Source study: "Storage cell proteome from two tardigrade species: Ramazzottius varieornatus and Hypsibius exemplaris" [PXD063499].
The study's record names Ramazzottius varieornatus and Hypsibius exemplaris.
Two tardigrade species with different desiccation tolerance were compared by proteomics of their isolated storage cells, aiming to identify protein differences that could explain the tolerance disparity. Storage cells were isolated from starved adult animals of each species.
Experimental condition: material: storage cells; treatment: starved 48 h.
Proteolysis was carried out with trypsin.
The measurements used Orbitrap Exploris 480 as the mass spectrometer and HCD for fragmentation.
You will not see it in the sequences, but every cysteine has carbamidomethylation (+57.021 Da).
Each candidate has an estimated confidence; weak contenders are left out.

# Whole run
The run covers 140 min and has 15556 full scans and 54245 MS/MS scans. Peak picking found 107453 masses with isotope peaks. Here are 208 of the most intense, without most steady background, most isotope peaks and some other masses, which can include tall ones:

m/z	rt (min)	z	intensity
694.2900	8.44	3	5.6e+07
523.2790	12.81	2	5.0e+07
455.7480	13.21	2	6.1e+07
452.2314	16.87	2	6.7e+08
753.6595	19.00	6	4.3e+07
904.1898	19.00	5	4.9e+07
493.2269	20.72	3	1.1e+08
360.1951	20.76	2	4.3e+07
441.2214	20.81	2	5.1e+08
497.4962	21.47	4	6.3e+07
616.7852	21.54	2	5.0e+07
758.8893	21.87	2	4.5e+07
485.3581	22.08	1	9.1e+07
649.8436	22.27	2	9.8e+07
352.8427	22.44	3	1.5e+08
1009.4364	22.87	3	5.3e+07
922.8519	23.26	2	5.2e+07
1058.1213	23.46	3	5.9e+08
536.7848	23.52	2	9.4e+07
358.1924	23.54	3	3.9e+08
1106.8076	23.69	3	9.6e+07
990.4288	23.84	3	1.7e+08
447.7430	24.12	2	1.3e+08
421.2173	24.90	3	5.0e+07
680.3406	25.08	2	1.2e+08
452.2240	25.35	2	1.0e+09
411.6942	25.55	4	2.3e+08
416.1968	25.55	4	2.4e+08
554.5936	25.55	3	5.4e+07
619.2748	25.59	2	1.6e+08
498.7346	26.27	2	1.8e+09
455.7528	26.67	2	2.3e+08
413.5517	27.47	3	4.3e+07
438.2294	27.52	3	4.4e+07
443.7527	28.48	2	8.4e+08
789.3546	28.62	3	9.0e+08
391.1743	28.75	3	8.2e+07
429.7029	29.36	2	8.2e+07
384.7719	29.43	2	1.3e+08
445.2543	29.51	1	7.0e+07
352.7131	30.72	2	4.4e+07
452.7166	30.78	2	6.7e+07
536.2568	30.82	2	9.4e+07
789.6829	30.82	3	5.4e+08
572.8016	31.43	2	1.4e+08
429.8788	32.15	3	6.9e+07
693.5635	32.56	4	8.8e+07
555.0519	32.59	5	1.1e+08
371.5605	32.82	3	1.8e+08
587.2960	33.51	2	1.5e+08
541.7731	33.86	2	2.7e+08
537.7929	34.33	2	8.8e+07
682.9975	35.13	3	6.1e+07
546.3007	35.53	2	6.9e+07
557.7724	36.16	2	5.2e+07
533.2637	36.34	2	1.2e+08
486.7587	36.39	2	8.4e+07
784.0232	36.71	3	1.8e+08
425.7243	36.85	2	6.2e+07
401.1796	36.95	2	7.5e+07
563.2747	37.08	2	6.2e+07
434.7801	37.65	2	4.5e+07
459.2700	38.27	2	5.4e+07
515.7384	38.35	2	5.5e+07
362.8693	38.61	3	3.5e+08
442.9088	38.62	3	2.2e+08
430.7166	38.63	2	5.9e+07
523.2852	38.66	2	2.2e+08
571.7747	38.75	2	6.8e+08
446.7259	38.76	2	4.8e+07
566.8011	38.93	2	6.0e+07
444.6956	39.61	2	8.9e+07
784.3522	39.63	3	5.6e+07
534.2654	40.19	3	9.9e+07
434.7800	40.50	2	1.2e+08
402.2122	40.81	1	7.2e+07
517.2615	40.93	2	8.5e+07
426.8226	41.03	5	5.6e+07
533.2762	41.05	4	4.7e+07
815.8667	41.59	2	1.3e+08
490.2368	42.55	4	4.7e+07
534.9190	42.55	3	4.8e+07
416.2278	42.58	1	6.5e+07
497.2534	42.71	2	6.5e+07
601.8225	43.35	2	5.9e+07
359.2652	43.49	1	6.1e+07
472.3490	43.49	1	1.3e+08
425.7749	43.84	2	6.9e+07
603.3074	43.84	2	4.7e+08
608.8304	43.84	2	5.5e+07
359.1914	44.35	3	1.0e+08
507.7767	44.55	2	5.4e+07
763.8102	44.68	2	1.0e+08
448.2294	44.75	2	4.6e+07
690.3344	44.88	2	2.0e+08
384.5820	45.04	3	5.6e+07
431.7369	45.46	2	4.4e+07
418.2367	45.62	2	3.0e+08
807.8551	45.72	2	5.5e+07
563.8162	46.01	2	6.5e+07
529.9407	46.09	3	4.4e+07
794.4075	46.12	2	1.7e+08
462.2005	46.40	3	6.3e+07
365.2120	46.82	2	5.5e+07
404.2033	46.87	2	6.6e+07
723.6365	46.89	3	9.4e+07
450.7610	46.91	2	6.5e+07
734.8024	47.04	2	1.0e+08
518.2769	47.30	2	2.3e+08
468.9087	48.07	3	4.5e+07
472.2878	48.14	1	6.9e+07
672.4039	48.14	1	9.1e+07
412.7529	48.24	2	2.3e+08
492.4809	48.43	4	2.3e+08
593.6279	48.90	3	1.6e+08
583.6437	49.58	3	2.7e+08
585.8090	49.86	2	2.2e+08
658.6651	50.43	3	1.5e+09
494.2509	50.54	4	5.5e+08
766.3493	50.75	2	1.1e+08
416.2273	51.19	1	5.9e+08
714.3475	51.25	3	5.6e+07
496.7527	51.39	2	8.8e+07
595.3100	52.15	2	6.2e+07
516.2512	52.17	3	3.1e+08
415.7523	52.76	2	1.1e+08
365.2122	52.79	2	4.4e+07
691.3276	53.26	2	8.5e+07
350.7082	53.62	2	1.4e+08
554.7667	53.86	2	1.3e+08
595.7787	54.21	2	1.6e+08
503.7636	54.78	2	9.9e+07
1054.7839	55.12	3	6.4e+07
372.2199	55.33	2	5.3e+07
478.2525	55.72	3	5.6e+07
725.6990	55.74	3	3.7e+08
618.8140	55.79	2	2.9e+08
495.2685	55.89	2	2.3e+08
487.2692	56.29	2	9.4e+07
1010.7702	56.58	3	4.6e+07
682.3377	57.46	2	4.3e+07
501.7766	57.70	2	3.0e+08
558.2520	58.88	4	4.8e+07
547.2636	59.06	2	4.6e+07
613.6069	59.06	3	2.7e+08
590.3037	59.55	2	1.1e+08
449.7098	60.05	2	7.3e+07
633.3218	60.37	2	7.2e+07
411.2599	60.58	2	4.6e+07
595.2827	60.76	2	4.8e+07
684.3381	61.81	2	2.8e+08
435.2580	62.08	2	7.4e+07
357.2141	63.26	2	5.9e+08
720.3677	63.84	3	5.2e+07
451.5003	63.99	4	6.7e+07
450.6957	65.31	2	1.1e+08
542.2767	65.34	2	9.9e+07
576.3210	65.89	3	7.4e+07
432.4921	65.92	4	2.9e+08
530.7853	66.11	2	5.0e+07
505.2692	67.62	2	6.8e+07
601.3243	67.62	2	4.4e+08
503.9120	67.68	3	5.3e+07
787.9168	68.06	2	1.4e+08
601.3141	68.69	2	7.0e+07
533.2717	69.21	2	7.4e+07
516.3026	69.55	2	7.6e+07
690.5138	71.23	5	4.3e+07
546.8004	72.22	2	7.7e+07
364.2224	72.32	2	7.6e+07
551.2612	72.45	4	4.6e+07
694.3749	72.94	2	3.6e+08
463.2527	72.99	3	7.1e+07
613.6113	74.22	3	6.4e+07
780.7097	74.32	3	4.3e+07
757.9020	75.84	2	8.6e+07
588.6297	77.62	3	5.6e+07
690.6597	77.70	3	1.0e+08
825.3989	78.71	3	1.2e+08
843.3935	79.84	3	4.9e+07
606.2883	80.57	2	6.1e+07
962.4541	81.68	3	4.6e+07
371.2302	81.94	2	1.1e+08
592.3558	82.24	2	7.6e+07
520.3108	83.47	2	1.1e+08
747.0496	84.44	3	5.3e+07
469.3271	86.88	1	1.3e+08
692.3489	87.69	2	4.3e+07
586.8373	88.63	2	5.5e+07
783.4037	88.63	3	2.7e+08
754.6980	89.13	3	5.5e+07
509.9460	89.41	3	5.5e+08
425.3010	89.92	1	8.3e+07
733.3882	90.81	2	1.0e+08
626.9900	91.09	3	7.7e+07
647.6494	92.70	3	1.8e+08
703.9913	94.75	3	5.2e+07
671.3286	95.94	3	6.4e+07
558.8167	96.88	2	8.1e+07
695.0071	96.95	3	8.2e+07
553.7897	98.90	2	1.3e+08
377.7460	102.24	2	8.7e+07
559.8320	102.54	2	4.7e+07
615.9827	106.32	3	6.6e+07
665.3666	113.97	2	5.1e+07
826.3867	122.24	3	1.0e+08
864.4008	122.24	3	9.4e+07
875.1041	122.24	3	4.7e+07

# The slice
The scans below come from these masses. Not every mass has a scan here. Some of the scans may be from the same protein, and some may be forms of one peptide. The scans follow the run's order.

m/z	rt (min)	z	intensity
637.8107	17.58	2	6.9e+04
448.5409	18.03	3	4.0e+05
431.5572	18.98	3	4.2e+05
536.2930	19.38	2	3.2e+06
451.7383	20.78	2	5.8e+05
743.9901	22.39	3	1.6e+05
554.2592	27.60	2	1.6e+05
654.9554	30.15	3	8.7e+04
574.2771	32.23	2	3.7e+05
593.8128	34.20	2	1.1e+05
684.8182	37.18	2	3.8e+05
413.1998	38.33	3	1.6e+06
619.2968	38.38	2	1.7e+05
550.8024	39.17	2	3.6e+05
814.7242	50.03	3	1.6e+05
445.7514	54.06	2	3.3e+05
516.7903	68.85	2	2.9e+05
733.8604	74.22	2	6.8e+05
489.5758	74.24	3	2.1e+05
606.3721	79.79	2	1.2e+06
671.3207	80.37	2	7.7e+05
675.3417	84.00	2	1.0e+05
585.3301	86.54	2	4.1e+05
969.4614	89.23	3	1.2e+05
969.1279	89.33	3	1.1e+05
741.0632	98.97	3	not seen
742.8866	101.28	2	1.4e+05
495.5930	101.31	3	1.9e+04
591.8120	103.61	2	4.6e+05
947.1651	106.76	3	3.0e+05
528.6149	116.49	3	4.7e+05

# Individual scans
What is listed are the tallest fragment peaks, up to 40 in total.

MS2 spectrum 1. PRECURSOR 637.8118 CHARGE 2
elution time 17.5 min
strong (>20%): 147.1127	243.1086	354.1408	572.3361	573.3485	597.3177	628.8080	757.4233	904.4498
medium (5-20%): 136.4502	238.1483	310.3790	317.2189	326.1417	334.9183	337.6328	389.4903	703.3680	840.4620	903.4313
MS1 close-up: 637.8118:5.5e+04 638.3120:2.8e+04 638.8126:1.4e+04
Best match: QGGQM(ox)GQPASAVK (95%)
Fragment matches:
147.1127  y1
243.1086  b3
317.2189  y3
354.1408  b4-NH3
572.3361  y6
628.8080  prec-H2O²⁺
757.4233  y8
840.4620  y9-CH4SO
904.4498  y9

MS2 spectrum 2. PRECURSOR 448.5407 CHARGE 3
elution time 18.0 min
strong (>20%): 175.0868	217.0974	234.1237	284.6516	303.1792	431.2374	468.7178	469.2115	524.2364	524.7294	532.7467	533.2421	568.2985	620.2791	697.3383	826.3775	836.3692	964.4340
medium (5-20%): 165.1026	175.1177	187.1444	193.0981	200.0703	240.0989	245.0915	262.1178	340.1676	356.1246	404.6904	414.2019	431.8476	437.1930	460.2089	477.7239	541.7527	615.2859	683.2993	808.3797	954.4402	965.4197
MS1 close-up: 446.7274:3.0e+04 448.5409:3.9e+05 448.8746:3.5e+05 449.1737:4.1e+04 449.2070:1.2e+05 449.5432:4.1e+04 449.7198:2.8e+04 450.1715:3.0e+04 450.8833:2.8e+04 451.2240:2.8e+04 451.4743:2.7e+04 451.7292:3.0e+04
Best match: NFQQEEHQQR (99%)
Fragment matches:
175.1177  y1
234.1237  a2
245.0915  b2-NH3
262.1178  b2
284.6516  y4²⁺
303.1792  y2
340.1676  y5-H2O²⁺
404.6904  y6-H2O²⁺
431.2374  y3
468.7178  y7-H2O²⁺
469.2115  y7-NH3²⁺
477.7239  y7²⁺
532.7467  y8-H2O²⁺
533.2421  y8-NH3²⁺
541.7527  y8²⁺
568.2985  y4
615.2859  y9²⁺
697.3383  y5
808.3797  y6-H2O
826.3775  y6
954.4402  y7

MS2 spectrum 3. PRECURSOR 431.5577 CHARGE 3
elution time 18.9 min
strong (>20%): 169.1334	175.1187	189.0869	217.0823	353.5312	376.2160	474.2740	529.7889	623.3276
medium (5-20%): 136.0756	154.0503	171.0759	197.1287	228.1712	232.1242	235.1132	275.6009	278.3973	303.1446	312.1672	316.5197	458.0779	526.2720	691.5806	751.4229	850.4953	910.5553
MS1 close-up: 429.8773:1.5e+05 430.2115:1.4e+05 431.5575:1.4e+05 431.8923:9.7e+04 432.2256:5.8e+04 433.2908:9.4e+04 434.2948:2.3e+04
Best match: SEEPVKPHVDR (99%)
Fragment matches:
169.1334  internal-PV-CO
175.1187  y1
189.0869  a2
197.1287  internal-PV
217.0823  b2
228.1712  internal-VK
312.1672  y5²⁺
316.5197  y8³⁺
376.2160  y6²⁺
474.2740  y8²⁺
526.2720  y4
529.7889  y9-H2O²⁺
623.3276  y5
751.4229  y6
850.4953  y7

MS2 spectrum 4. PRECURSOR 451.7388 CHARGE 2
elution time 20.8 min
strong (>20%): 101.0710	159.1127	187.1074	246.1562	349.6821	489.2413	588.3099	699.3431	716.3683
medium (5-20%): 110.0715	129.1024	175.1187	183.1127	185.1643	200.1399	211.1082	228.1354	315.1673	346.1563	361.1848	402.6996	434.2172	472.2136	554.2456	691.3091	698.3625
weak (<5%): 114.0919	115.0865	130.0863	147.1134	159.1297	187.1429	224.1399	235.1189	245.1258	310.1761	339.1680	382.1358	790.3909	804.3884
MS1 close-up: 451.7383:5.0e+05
Best match: SVQVQDAR (98%)
Fragment matches:
101.0710  imm(Q)
159.1127  a2
175.1187  y1
187.1074  b2
200.1399  internal-VQ-CO
228.1354  internal-VQ
245.1258  y4²⁺
246.1562  y2
315.1673  b3
349.6821  y6-H2O²⁺
361.1848  y3
472.2136  y4-NH3
489.2413  y4
588.3099  y5
698.3625  y6-H2O
699.3431  y6-NH3
716.3683  y6

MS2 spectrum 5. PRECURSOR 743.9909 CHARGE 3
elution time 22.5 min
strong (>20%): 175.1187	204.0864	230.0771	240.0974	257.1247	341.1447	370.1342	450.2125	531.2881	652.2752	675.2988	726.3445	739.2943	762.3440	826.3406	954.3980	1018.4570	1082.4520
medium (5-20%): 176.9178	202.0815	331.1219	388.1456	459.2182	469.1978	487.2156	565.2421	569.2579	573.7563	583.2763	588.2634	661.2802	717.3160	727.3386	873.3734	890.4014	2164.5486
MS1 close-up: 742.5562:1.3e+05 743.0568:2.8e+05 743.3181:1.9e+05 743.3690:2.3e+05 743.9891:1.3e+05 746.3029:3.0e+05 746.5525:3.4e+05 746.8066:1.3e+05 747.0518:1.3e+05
Best match: NDTGVTSSQQQQQSSSDQM(ox)R picked at isotope +2 (99%)
Fragment matches:
175.1187  y1
202.0815  a2
230.0771  b2
257.1247  internal-QQ
331.1219  b3
370.1342  b4-H2O
388.1456  b4
450.2125  y3
459.2182  a5
469.1978  b5-H2O
487.2156  b5
565.2421  y4
588.2634  b6
652.2752  y5
661.2802  y11-NH3²⁺
675.2988  b7
739.2943  y6
762.3440  y7-CH4SO
826.3406  y7
873.3734  b9-NH3
890.4014  b9
954.3980  y8
1018.4570  b10
1082.4520  y9

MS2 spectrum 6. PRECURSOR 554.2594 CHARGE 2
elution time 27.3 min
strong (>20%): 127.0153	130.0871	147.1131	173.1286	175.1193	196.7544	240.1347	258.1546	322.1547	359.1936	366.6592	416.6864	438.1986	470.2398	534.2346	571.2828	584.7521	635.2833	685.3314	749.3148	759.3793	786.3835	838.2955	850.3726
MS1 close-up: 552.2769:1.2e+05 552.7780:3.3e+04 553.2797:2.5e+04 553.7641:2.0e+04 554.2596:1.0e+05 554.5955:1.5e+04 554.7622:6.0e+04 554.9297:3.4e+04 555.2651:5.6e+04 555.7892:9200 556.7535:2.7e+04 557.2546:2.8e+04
Best match: GSLTNTPDM(ox)R (95%)
Fragment matches:
175.1193  y1
240.1347  b3-H2O
258.1546  y2-CH4SO
322.1547  y2
359.1936  b4
416.6864  y7-H2O²⁺
470.2398  y4-CH4SO
534.2346  y4
571.2828  y5-CH4SO
635.2833  y5
685.3314  y6-CH4SO
850.3726  y7

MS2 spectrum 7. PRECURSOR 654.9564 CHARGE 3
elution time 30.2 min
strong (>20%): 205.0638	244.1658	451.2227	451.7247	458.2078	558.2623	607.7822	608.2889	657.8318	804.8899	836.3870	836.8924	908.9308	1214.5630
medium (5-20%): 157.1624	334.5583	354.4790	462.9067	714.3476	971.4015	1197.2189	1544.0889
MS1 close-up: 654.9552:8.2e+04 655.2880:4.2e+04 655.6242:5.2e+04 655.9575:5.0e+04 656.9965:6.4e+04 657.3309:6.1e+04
Best match: M(ox)GSPM(ox)NVPTDERNEEPK (90%)
Fragment matches:
205.0638  b2
244.1658  y2
451.2227  y7²⁺
458.2078  internal-PM(ox)NV
607.7822  y10²⁺
714.3476  y12²⁺
836.3870  y14²⁺
836.8924  y14²⁺ iso1
1214.5630  y10

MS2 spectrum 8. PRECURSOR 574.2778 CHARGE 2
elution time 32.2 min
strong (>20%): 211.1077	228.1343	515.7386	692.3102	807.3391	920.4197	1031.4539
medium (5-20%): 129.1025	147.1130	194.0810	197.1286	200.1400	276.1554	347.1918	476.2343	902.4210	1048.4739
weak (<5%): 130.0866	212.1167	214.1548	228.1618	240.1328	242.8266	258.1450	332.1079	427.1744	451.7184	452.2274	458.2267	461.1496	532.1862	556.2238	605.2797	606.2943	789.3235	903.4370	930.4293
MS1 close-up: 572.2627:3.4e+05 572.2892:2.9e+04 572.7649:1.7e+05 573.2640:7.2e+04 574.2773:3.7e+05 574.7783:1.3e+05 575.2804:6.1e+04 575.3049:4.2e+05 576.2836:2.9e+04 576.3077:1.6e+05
Best match: VQIDSEEAEK (99%)
Fragment matches:
129.1025  y1-H2O
130.0866  y1-NH3
147.1130  y1
200.1400  a2
211.1077  b2-NH3
228.1343  b2
258.1450  y2-H2O
276.1554  y2
332.1079  internal-DSE
347.1918  y3
458.2267  y4-H2O
461.1496  internal-DSEE
476.2343  y4
515.7386  y9-H2O²⁺
605.2797  y5
692.3102  y6
789.3235  y7-H2O
807.3391  y7
920.4197  y8
1031.4539  y9-NH3
1048.4739  y9

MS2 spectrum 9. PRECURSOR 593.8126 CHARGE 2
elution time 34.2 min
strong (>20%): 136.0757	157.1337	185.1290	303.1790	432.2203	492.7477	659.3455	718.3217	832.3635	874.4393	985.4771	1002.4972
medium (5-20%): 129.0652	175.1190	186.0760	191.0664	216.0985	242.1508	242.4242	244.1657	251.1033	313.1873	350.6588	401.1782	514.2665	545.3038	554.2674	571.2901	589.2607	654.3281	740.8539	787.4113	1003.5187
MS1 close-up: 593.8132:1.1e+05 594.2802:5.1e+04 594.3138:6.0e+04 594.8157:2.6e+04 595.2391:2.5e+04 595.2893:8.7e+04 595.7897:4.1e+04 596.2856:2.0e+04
Best match: ALQSQNIEGAR (99%)
Fragment matches:
129.0652  internal-GA
157.1337  a2
175.1190  y1
185.1290  b2
216.0985  internal-QS
242.1508  internal-LQ
303.1790  y3
313.1873  b3
432.2203  y4
492.7477  y9-H2O²⁺
545.3038  y5
659.3455  y6
787.4113  y7
874.4393  y8
985.4771  y9-NH3
1002.4972  y9

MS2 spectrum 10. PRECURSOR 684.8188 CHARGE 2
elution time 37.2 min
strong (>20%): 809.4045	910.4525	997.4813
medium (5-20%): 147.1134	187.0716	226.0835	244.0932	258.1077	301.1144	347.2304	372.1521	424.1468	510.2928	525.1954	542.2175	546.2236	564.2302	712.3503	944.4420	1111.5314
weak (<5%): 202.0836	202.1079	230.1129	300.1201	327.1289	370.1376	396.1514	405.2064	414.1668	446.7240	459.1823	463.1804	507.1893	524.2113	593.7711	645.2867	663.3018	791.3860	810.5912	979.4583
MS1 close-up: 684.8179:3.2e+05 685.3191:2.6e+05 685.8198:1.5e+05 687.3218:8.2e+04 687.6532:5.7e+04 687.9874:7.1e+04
Best match: AGENSTPSDYTVK (99%)
Fragment matches:
147.1134  y1
187.0716  internal-GE
202.0836  internal-NS
226.0835  internal-EN-H2O
230.1129  a3
244.0932  internal-EN
258.1077  b3
300.1201  internal-PSD
301.1144  internal-GEN
347.2304  y3
372.1521  b4
405.2064  y7²⁺
446.7240  y8-H2O²⁺
459.1823  b5
463.1804  internal-PSDY
510.2928  y4
542.2175  b6-H2O
564.2302  internal-PSDYT
663.3018  internal-PSDYTV
712.3503  y6
791.3860  y7-H2O
809.4045  y7
910.4525  y8
979.4583  y9-H2O
997.4813  y9
1111.5314  y10

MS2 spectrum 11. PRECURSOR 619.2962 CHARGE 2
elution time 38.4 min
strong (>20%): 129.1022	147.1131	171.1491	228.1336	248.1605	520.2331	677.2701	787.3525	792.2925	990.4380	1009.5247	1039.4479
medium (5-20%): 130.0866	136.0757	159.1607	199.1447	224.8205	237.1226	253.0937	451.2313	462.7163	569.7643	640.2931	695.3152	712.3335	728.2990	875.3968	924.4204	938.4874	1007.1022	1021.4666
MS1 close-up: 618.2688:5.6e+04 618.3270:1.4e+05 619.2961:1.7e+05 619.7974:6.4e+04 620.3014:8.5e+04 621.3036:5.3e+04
Best match: VVDHFNYDTK (99%)
Fragment matches:
129.1022  y1-H2O
130.0866  y1-NH3
136.0757  imm(Y)
147.1131  y1
171.1491  a2
199.1447  b2
248.1605  y2
253.0937  internal-DH
451.2313  b4
462.7163  y7²⁺
520.2331  y8²⁺
569.7643  y9²⁺
640.2931  y5
695.3152  b6-NH3
712.3335  b6
787.3525  y6
875.3968  b7
924.4204  y7
990.4380  b8
1039.4479  y8

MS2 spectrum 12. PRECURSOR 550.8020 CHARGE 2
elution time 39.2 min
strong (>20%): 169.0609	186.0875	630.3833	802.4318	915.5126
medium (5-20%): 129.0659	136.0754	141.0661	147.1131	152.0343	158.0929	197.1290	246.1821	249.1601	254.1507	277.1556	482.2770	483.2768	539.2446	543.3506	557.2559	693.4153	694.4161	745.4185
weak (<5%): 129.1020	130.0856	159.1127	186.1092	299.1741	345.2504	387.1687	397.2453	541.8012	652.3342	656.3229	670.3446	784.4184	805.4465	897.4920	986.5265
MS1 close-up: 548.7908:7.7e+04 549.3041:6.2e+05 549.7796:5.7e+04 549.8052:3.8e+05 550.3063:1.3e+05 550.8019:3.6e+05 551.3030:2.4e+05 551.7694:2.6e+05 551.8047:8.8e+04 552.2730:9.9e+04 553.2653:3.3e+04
Best match: GQIGDSPTVVK (99%)
Fragment matches:
129.1020  y1-H2O
130.0856  y1-NH3
147.1131  y1
158.0929  a2
169.0609  b2-NH3
186.0875  b2
246.1821  y2
299.1741  b3
345.2504  y3
397.2453  internal-PTVV
541.8012  prec-H2O²⁺
543.3506  y5
630.3833  y6
784.4184  y8-H2O
802.4318  y8
915.5126  y9

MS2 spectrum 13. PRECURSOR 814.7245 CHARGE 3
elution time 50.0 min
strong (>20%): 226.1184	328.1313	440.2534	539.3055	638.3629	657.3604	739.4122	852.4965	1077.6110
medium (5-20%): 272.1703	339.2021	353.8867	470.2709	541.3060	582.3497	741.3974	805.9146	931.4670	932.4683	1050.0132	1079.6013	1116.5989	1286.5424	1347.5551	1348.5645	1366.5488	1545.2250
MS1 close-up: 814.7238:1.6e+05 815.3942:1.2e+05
Best match: VGSPM(ox)TESSSNQGSPQITPAPTPR (90%)
Fragment matches:
226.1184  b3-H2O
272.1703  y2
339.2021  internal-PQI
440.2534  internal-PQIT
470.2709  y4
539.3055  y10²⁺
541.3060  y5
638.3629  y6
739.4122  y7
852.4965  y8
1077.6110  y10
1347.5551  b14-H2O
1348.5645  b14-H2O iso1

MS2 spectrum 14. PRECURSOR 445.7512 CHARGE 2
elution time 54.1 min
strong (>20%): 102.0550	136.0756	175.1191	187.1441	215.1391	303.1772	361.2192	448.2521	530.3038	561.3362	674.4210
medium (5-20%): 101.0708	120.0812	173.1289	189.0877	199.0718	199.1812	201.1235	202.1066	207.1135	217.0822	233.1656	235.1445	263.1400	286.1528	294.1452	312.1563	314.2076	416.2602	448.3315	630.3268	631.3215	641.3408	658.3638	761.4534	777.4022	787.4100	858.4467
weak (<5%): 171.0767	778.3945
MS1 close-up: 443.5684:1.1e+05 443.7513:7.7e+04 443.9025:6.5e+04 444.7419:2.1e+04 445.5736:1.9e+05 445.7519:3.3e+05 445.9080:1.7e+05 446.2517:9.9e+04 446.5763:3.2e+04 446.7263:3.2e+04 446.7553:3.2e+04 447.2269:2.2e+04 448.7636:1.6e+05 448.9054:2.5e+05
Best match: ESILSSVR (99%)
Fragment matches:
102.0550  a1
173.1289  internal-SI-CO
175.1191  y1
189.0877  a2
199.0718  b2-H2O
201.1235  internal-SI
217.0822  b2
312.1563  b3-H2O
314.2076  internal-SIL
361.2192  y3
448.2521  y4
561.3362  y5
674.4210  y6
761.4534  y7

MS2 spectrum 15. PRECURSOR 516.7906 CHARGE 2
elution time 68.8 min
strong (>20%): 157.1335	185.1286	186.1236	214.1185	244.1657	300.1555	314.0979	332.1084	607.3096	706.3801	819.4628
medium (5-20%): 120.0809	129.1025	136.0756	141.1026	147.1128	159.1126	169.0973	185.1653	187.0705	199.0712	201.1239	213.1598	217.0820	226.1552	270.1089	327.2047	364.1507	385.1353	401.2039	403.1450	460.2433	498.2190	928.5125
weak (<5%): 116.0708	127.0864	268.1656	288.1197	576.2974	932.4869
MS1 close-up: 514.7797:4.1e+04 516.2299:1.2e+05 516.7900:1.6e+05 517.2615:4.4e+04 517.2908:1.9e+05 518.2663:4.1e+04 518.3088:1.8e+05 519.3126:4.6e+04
Best match: NVLVFTDPK (99%)
Fragment matches:
120.0809  imm(F)
129.1025  y1-H2O
147.1128  y1
185.1653  internal-VL-CO
186.1236  a2
199.0712  internal-TD-H2O
213.1598  internal-VL
214.1185  b2
217.0820  internal-TD
226.1552  y2-H2O
244.1657  y2
327.2047  b3
364.1507  internal-FTD
460.2433  y4
607.3096  y5
706.3801  y6
819.4628  y7

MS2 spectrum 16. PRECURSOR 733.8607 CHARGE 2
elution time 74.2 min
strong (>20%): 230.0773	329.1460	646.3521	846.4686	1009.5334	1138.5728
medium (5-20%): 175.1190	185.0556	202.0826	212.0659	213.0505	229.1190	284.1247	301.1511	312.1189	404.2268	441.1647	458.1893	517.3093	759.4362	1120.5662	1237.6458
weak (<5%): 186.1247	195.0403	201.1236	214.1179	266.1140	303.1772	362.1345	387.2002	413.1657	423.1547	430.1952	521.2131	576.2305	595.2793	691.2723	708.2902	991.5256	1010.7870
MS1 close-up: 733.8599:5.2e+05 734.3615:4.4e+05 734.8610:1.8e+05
Best match: DNVEYSIEITQR (99%)
Fragment matches:
175.1190  y1
186.1247  internal-NV-CO
201.1236  internal-SI
202.0826  a2
212.0659  b2-H2O
213.0505  b2-NH3
214.1179  internal-NV
229.1190  internal-VE
230.0773  b2
301.1511  a3
303.1772  y2
312.1189  b3-NH3
329.1460  b3
387.2002  y3-NH3
404.2268  y3
430.1952  a4
441.1647  b4-NH3
458.1893  b4
517.3093  y4
646.3521  y5
708.2902  b6
759.4362  y6
846.4686  y7
991.5256  y8-H2O
1009.5334  y8
1120.5662  y9-H2O
1138.5728  y9
1237.6458  y10

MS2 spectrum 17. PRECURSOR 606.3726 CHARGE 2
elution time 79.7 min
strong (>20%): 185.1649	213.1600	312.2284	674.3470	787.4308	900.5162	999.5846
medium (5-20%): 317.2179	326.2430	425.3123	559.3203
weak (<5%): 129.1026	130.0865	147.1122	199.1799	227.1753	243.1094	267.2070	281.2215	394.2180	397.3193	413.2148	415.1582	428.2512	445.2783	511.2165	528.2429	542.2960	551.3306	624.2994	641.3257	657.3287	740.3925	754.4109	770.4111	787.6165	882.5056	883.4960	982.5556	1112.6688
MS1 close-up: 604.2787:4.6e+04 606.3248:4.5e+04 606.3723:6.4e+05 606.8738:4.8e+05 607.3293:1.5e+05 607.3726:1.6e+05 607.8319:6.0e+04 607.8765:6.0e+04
Best match: VLVLLDNQGIK (99%)
Fragment matches:
129.1026  y1-H2O
130.0865  y1-NH3
147.1122  y1
185.1649  a2
199.1799  internal-LL-CO
213.1600  b2
227.1753  internal-LL
243.1094  internal-NQ
312.2284  b3
317.2179  y3
326.2430  internal-LVL
394.2180  y7²⁺
397.3193  a4
413.2148  internal-NQGI
415.1582  internal-DNQG
425.3123  b4
428.2512  y4-NH3
445.2783  y4
542.2960  y5-NH3
559.3203  y5
674.3470  y6
770.4111  y7-NH3
787.4308  y7
882.5056  y8-H2O
883.4960  y8-NH3
900.5162  y8
982.5556  y9-NH3
999.5846  y9
1112.6688  y10

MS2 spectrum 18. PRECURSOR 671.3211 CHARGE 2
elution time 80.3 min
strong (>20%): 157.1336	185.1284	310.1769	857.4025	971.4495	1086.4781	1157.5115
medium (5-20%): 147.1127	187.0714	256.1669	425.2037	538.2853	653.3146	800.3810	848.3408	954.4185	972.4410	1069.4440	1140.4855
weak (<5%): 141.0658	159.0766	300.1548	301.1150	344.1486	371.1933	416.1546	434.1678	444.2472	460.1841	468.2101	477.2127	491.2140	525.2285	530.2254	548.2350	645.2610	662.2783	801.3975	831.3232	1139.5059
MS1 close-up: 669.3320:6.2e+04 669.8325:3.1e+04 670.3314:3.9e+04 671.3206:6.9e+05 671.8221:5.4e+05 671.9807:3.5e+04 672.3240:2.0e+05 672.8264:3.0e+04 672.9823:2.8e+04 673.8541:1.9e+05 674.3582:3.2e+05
Best match: ALADNGFDLDYK (99%)
Fragment matches:
147.1127  y1
157.1336  a2
159.0766  internal-AD-CO
185.1284  b2
187.0714  internal-AD
256.1669  b3
300.1548  internal-LAD
301.1150  internal-ADN
310.1769  y2
371.1933  b4
425.2037  y3
434.1678  internal-DNGF
468.2101  b5-NH3
491.2140  internal-FDLD
525.2285  b6-NH3
538.2853  y4
653.3146  y5
800.3810  y6
857.4025  y7
954.4185  y8-NH3
971.4495  y8
1069.4440  y9-NH3
1086.4781  y9
1139.5059  y10-H2O
1140.4855  y10-NH3
1157.5115  y10

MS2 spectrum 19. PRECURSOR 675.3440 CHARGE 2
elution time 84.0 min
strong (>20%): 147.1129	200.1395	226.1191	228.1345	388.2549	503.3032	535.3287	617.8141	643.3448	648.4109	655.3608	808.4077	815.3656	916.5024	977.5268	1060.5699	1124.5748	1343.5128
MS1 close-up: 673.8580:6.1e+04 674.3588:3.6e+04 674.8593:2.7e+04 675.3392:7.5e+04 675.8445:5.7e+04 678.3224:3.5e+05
Best match: PQM(ox)DDVLFQLK (99%)
Fragment matches:
147.1129  y1
226.1191  b2
388.2549  y3
535.3287  y4
617.8141  y10-H2O²⁺
643.3448  prec-CH4SO²⁺
648.4109  y5
815.3656  b7
977.5268  y8
1060.5699  y9-CH4SO
1124.5748  y9

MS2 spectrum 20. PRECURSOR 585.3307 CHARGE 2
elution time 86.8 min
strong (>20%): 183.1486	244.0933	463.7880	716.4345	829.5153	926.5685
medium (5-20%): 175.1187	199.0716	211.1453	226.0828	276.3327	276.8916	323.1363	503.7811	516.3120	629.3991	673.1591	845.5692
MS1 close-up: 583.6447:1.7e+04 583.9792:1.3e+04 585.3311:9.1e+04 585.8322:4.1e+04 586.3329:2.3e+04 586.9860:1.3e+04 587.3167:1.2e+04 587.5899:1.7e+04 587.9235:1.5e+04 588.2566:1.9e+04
Best match: ENPLSLEVLR (99%)
Fragment matches:
175.1187  y1
183.1486  internal-PL-CO
211.1453  internal-PL
226.0828  b2-H2O
244.0933  b2
323.1363  b3-H2O
463.7880  y8²⁺
516.3120  y4
629.3991  y5
716.4345  y6
829.5153  y7
926.5685  y8

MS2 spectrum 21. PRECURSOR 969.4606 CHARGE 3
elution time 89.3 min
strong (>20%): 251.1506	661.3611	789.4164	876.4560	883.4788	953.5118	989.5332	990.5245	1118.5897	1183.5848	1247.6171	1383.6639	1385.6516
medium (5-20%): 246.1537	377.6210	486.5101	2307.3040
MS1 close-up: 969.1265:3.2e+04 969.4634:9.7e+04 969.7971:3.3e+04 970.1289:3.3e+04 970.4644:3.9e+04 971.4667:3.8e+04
Best match: HLVASFLNADDAEM(ox)QEELSGASSQLAR picked at isotope +1 (90%)
Fragment matches:
246.1537  y2
251.1506  b2
661.3611  y6
789.4164  y8
876.4560  y9
953.5118  b9
989.5332  y10
1118.5897  y11
1183.5848  b11
1247.6171  y12
1383.6639  b13

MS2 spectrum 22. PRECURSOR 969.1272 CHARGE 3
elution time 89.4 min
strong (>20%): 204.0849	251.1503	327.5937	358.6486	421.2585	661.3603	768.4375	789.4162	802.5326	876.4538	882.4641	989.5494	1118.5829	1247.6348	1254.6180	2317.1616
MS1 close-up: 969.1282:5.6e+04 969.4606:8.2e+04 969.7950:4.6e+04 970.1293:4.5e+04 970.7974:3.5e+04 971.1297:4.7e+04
Best match: HLVASFLNADDAEM(ox)QEELSGASSQLAR (90%)
Fragment matches:
251.1503  b2
421.2585  b4
661.3603  y6
768.4375  b7
789.4162  y8
876.4538  y9
989.5494  y10
1118.5829  y11
1247.6348  y12
1254.6180  b12

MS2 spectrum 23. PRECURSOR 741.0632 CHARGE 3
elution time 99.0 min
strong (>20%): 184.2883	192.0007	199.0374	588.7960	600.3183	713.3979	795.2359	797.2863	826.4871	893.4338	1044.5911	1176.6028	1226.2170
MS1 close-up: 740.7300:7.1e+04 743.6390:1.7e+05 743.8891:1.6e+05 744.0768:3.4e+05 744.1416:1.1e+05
Best match: LYSHVLIFAPSVEEFGGQVK picked at isotope +1 (90%)
Fragment matches:
588.7960  y11²⁺
600.3183  b5
713.3979  b6
826.4871  b7
893.4338  y8
1044.5911  b9
1176.6028  y11

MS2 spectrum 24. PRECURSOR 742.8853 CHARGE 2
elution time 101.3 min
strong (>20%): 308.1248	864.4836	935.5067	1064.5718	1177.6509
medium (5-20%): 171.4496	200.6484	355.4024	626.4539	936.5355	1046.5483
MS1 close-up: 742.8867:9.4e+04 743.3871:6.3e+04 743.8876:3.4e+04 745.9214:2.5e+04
Best match: SGYIEAGELTGFLK (90%)
Fragment matches:
308.1248  b3
864.4836  y8
1046.5483  y10-H2O
1064.5718  y10
1177.6509  y11

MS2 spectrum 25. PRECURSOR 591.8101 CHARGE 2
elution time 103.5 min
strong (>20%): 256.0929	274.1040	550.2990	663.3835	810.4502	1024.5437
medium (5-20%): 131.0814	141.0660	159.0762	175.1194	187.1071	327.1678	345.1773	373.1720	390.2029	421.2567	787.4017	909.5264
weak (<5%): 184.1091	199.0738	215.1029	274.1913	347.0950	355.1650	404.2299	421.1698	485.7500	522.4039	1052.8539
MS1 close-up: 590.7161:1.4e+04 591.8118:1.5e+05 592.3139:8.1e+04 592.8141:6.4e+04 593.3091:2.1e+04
Best match: GTDVFLEFVR (99%)
Fragment matches:
131.0814  a2
141.0660  b2-H2O
159.0762  b2
175.1194  y1
187.1071  internal-DV-CO
215.1029  internal-DV
256.0929  b3-H2O
274.1040  b3
274.1913  y2
345.1773  a4
355.1650  b4-H2O
373.1720  b4
390.2029  internal-FLE
404.2299  y3-NH3
421.2567  y3
550.2990  y4
663.3835  y5
810.4502  y6
909.5264  y7
1024.5437  y8

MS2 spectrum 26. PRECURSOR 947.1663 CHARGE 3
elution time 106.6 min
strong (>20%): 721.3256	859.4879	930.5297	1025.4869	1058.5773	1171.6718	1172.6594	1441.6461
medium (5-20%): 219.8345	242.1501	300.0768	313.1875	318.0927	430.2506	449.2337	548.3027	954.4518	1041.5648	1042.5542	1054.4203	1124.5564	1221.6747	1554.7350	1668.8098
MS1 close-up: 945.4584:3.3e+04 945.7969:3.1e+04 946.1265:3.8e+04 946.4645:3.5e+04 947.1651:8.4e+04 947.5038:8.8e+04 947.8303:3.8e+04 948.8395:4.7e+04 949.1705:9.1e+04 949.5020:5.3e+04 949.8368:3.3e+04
Best match: LDDGTHTTIAVDSDLLLQAPTIVGSGTK picked at isotope +1 (90%)
Fragment matches:
242.1501  internal-LQ
313.1875  internal-LQA
318.0927  internal-DSD
430.2506  y9²⁺
449.2337  y5
548.3027  y6
721.3256  b14²⁺
859.4879  y9
930.5297  y10
954.4518  b9
1025.4869  b10
1041.5648  y11-NH3
1058.5773  y11
1124.5564  b11
1171.6718  y12
1441.6461  b14
1554.7350  b15

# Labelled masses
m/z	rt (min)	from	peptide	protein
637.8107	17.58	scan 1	QGGQM(ox)GQPASAVK	MI domain-containing protein (A0A1D1VFW3)
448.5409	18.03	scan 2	NFQQEEHQQR	MI domain-containing protein (A0A1D1VFW3)
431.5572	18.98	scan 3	SEEPVKPHVDR	MI domain-containing protein (A0A1D1VFW3)
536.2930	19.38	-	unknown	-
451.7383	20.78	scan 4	SVQVQDAR	MI domain-containing protein (A0A1D1VFW3)
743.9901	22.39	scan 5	NDTGVTSSQQQQQSSSDQM(ox)R picked at isotope +2	MI domain-containing protein (A0A1D1VFW3)
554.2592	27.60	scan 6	GSLTNTPDM(ox)R	MI domain-containing protein (A0A1D1VFW3)
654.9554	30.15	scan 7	M(ox)GSPM(ox)NVPTDERNEEPK	MI domain-containing protein (A0A1D1VFW3)
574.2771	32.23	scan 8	VQIDSEEAEK	MI domain-containing protein (A0A1D1VFW3)
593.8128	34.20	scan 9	ALQSQNIEGAR	Uncharacterized protein (A0A1D1V466)
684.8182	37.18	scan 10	AGENSTPSDYTVK	Dolichyl-diphosphooligosaccharide--protein glycosyltransferase 48 kDa subunit (A0A1D1VER8)
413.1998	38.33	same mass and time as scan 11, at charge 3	VVDHFNYDTK	Dolichyl-diphosphooligosaccharide--protein glycosyltransferase 48 kDa subunit (A0A1D1VER8)
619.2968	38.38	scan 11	VVDHFNYDTK	Dolichyl-diphosphooligosaccharide--protein glycosyltransferase 48 kDa subunit (A0A1D1VER8)
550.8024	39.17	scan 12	GQIGDSPTVVK	MI domain-containing protein (A0A1D1VFW3)
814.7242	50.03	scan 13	VGSPM(ox)TESSSNQGSPQITPAPTPR	MI domain-containing protein (A0A1D1VFW3)
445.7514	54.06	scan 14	ESILSSVR	MI domain-containing protein (A0A1D1VFW3)
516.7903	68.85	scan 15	NVLVFTDPK	MI domain-containing protein (A0A1D1VFW3)
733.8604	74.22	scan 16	DNVEYSIEITQR	Dolichyl-diphosphooligosaccharide--protein glycosyltransferase 48 kDa subunit (A0A1D1VER8)
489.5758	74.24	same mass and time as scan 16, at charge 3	DNVEYSIEITQR	Dolichyl-diphosphooligosaccharide--protein glycosyltransferase 48 kDa subunit (A0A1D1VER8)
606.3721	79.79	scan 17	VLVLLDNQGIK	Dolichyl-diphosphooligosaccharide--protein glycosyltransferase 48 kDa subunit (A0A1D1VER8)
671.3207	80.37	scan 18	ALADNGFDLDYK	Dolichyl-diphosphooligosaccharide--protein glycosyltransferase 48 kDa subunit (A0A1D1VER8)
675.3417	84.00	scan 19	PQM(ox)DDVLFQLK	Uncharacterized protein (A0A1D1V466)
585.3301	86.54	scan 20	ENPLSLEVLR	Dolichyl-diphosphooligosaccharide--protein glycosyltransferase 48 kDa subunit (A0A1D1VER8)
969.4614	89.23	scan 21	HLVASFLNADDAEM(ox)QEELSGASSQLAR picked at isotope +1	MI domain-containing protein (A0A1D1VFW3)
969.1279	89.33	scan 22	HLVASFLNADDAEM(ox)QEELSGASSQLAR	MI domain-containing protein (A0A1D1VFW3)
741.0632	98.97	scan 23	LYSHVLIFAPSVEEFGGQVK picked at isotope +1	Dolichyl-diphosphooligosaccharide--protein glycosyltransferase 48 kDa subunit (A0A1D1VER8)
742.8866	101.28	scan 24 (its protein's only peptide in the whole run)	SGYIEAGELTGFLK	EF-hand domain-containing protein (A0A1D1UDQ4) (rests on one peptide)
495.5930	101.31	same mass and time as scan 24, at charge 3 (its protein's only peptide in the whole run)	SGYIEAGELTGFLK	EF-hand domain-containing protein (A0A1D1UDQ4) (rests on one peptide)
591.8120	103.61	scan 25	GTDVFLEFVR	Dolichyl-diphosphooligosaccharide--protein glycosyltransferase 48 kDa subunit (A0A1D1VER8)
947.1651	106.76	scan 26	LDDGTHTTIAVDSDLLLQAPTIVGSGTK picked at isotope +1	Dolichyl-diphosphooligosaccharide--protein glycosyltransferase 48 kDa subunit (A0A1D1VER8)
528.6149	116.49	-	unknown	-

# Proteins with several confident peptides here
- Scans 1, 2, 3, 4, 5, 6, 7, 8, 12, 13, 14, 15, 21 and 22: 13 peptides of MI domain-containing protein (RvY_11378-1, A0A1D1VFW3). These scans cover residues 279-287, 386-416, 505-515, 529-536, 663-672, 700-717, 1039-1051, 1133-1183 and 1199-1225 of its 1361 residues.
- Scans 9 and 19: 2 peptides of Uncharacterized protein (RvY_07984-1, A0A1D1V466). These scans cover residues 2-12 and 39-49 of its 202 residues.
- Scans 10, 11, 16, 17, 18, 20, 23, 25 and 26: 9 peptides of Dolichyl-diphosphooligosaccharide--protein glycosyltransferase 48 kDa subunit (RvY_09412-1, A0A1D1VER8). These scans cover residues 28-38, 47-58, 74-93, 137-174, 189-198, 302-326 and 336-345 of its 448 residues.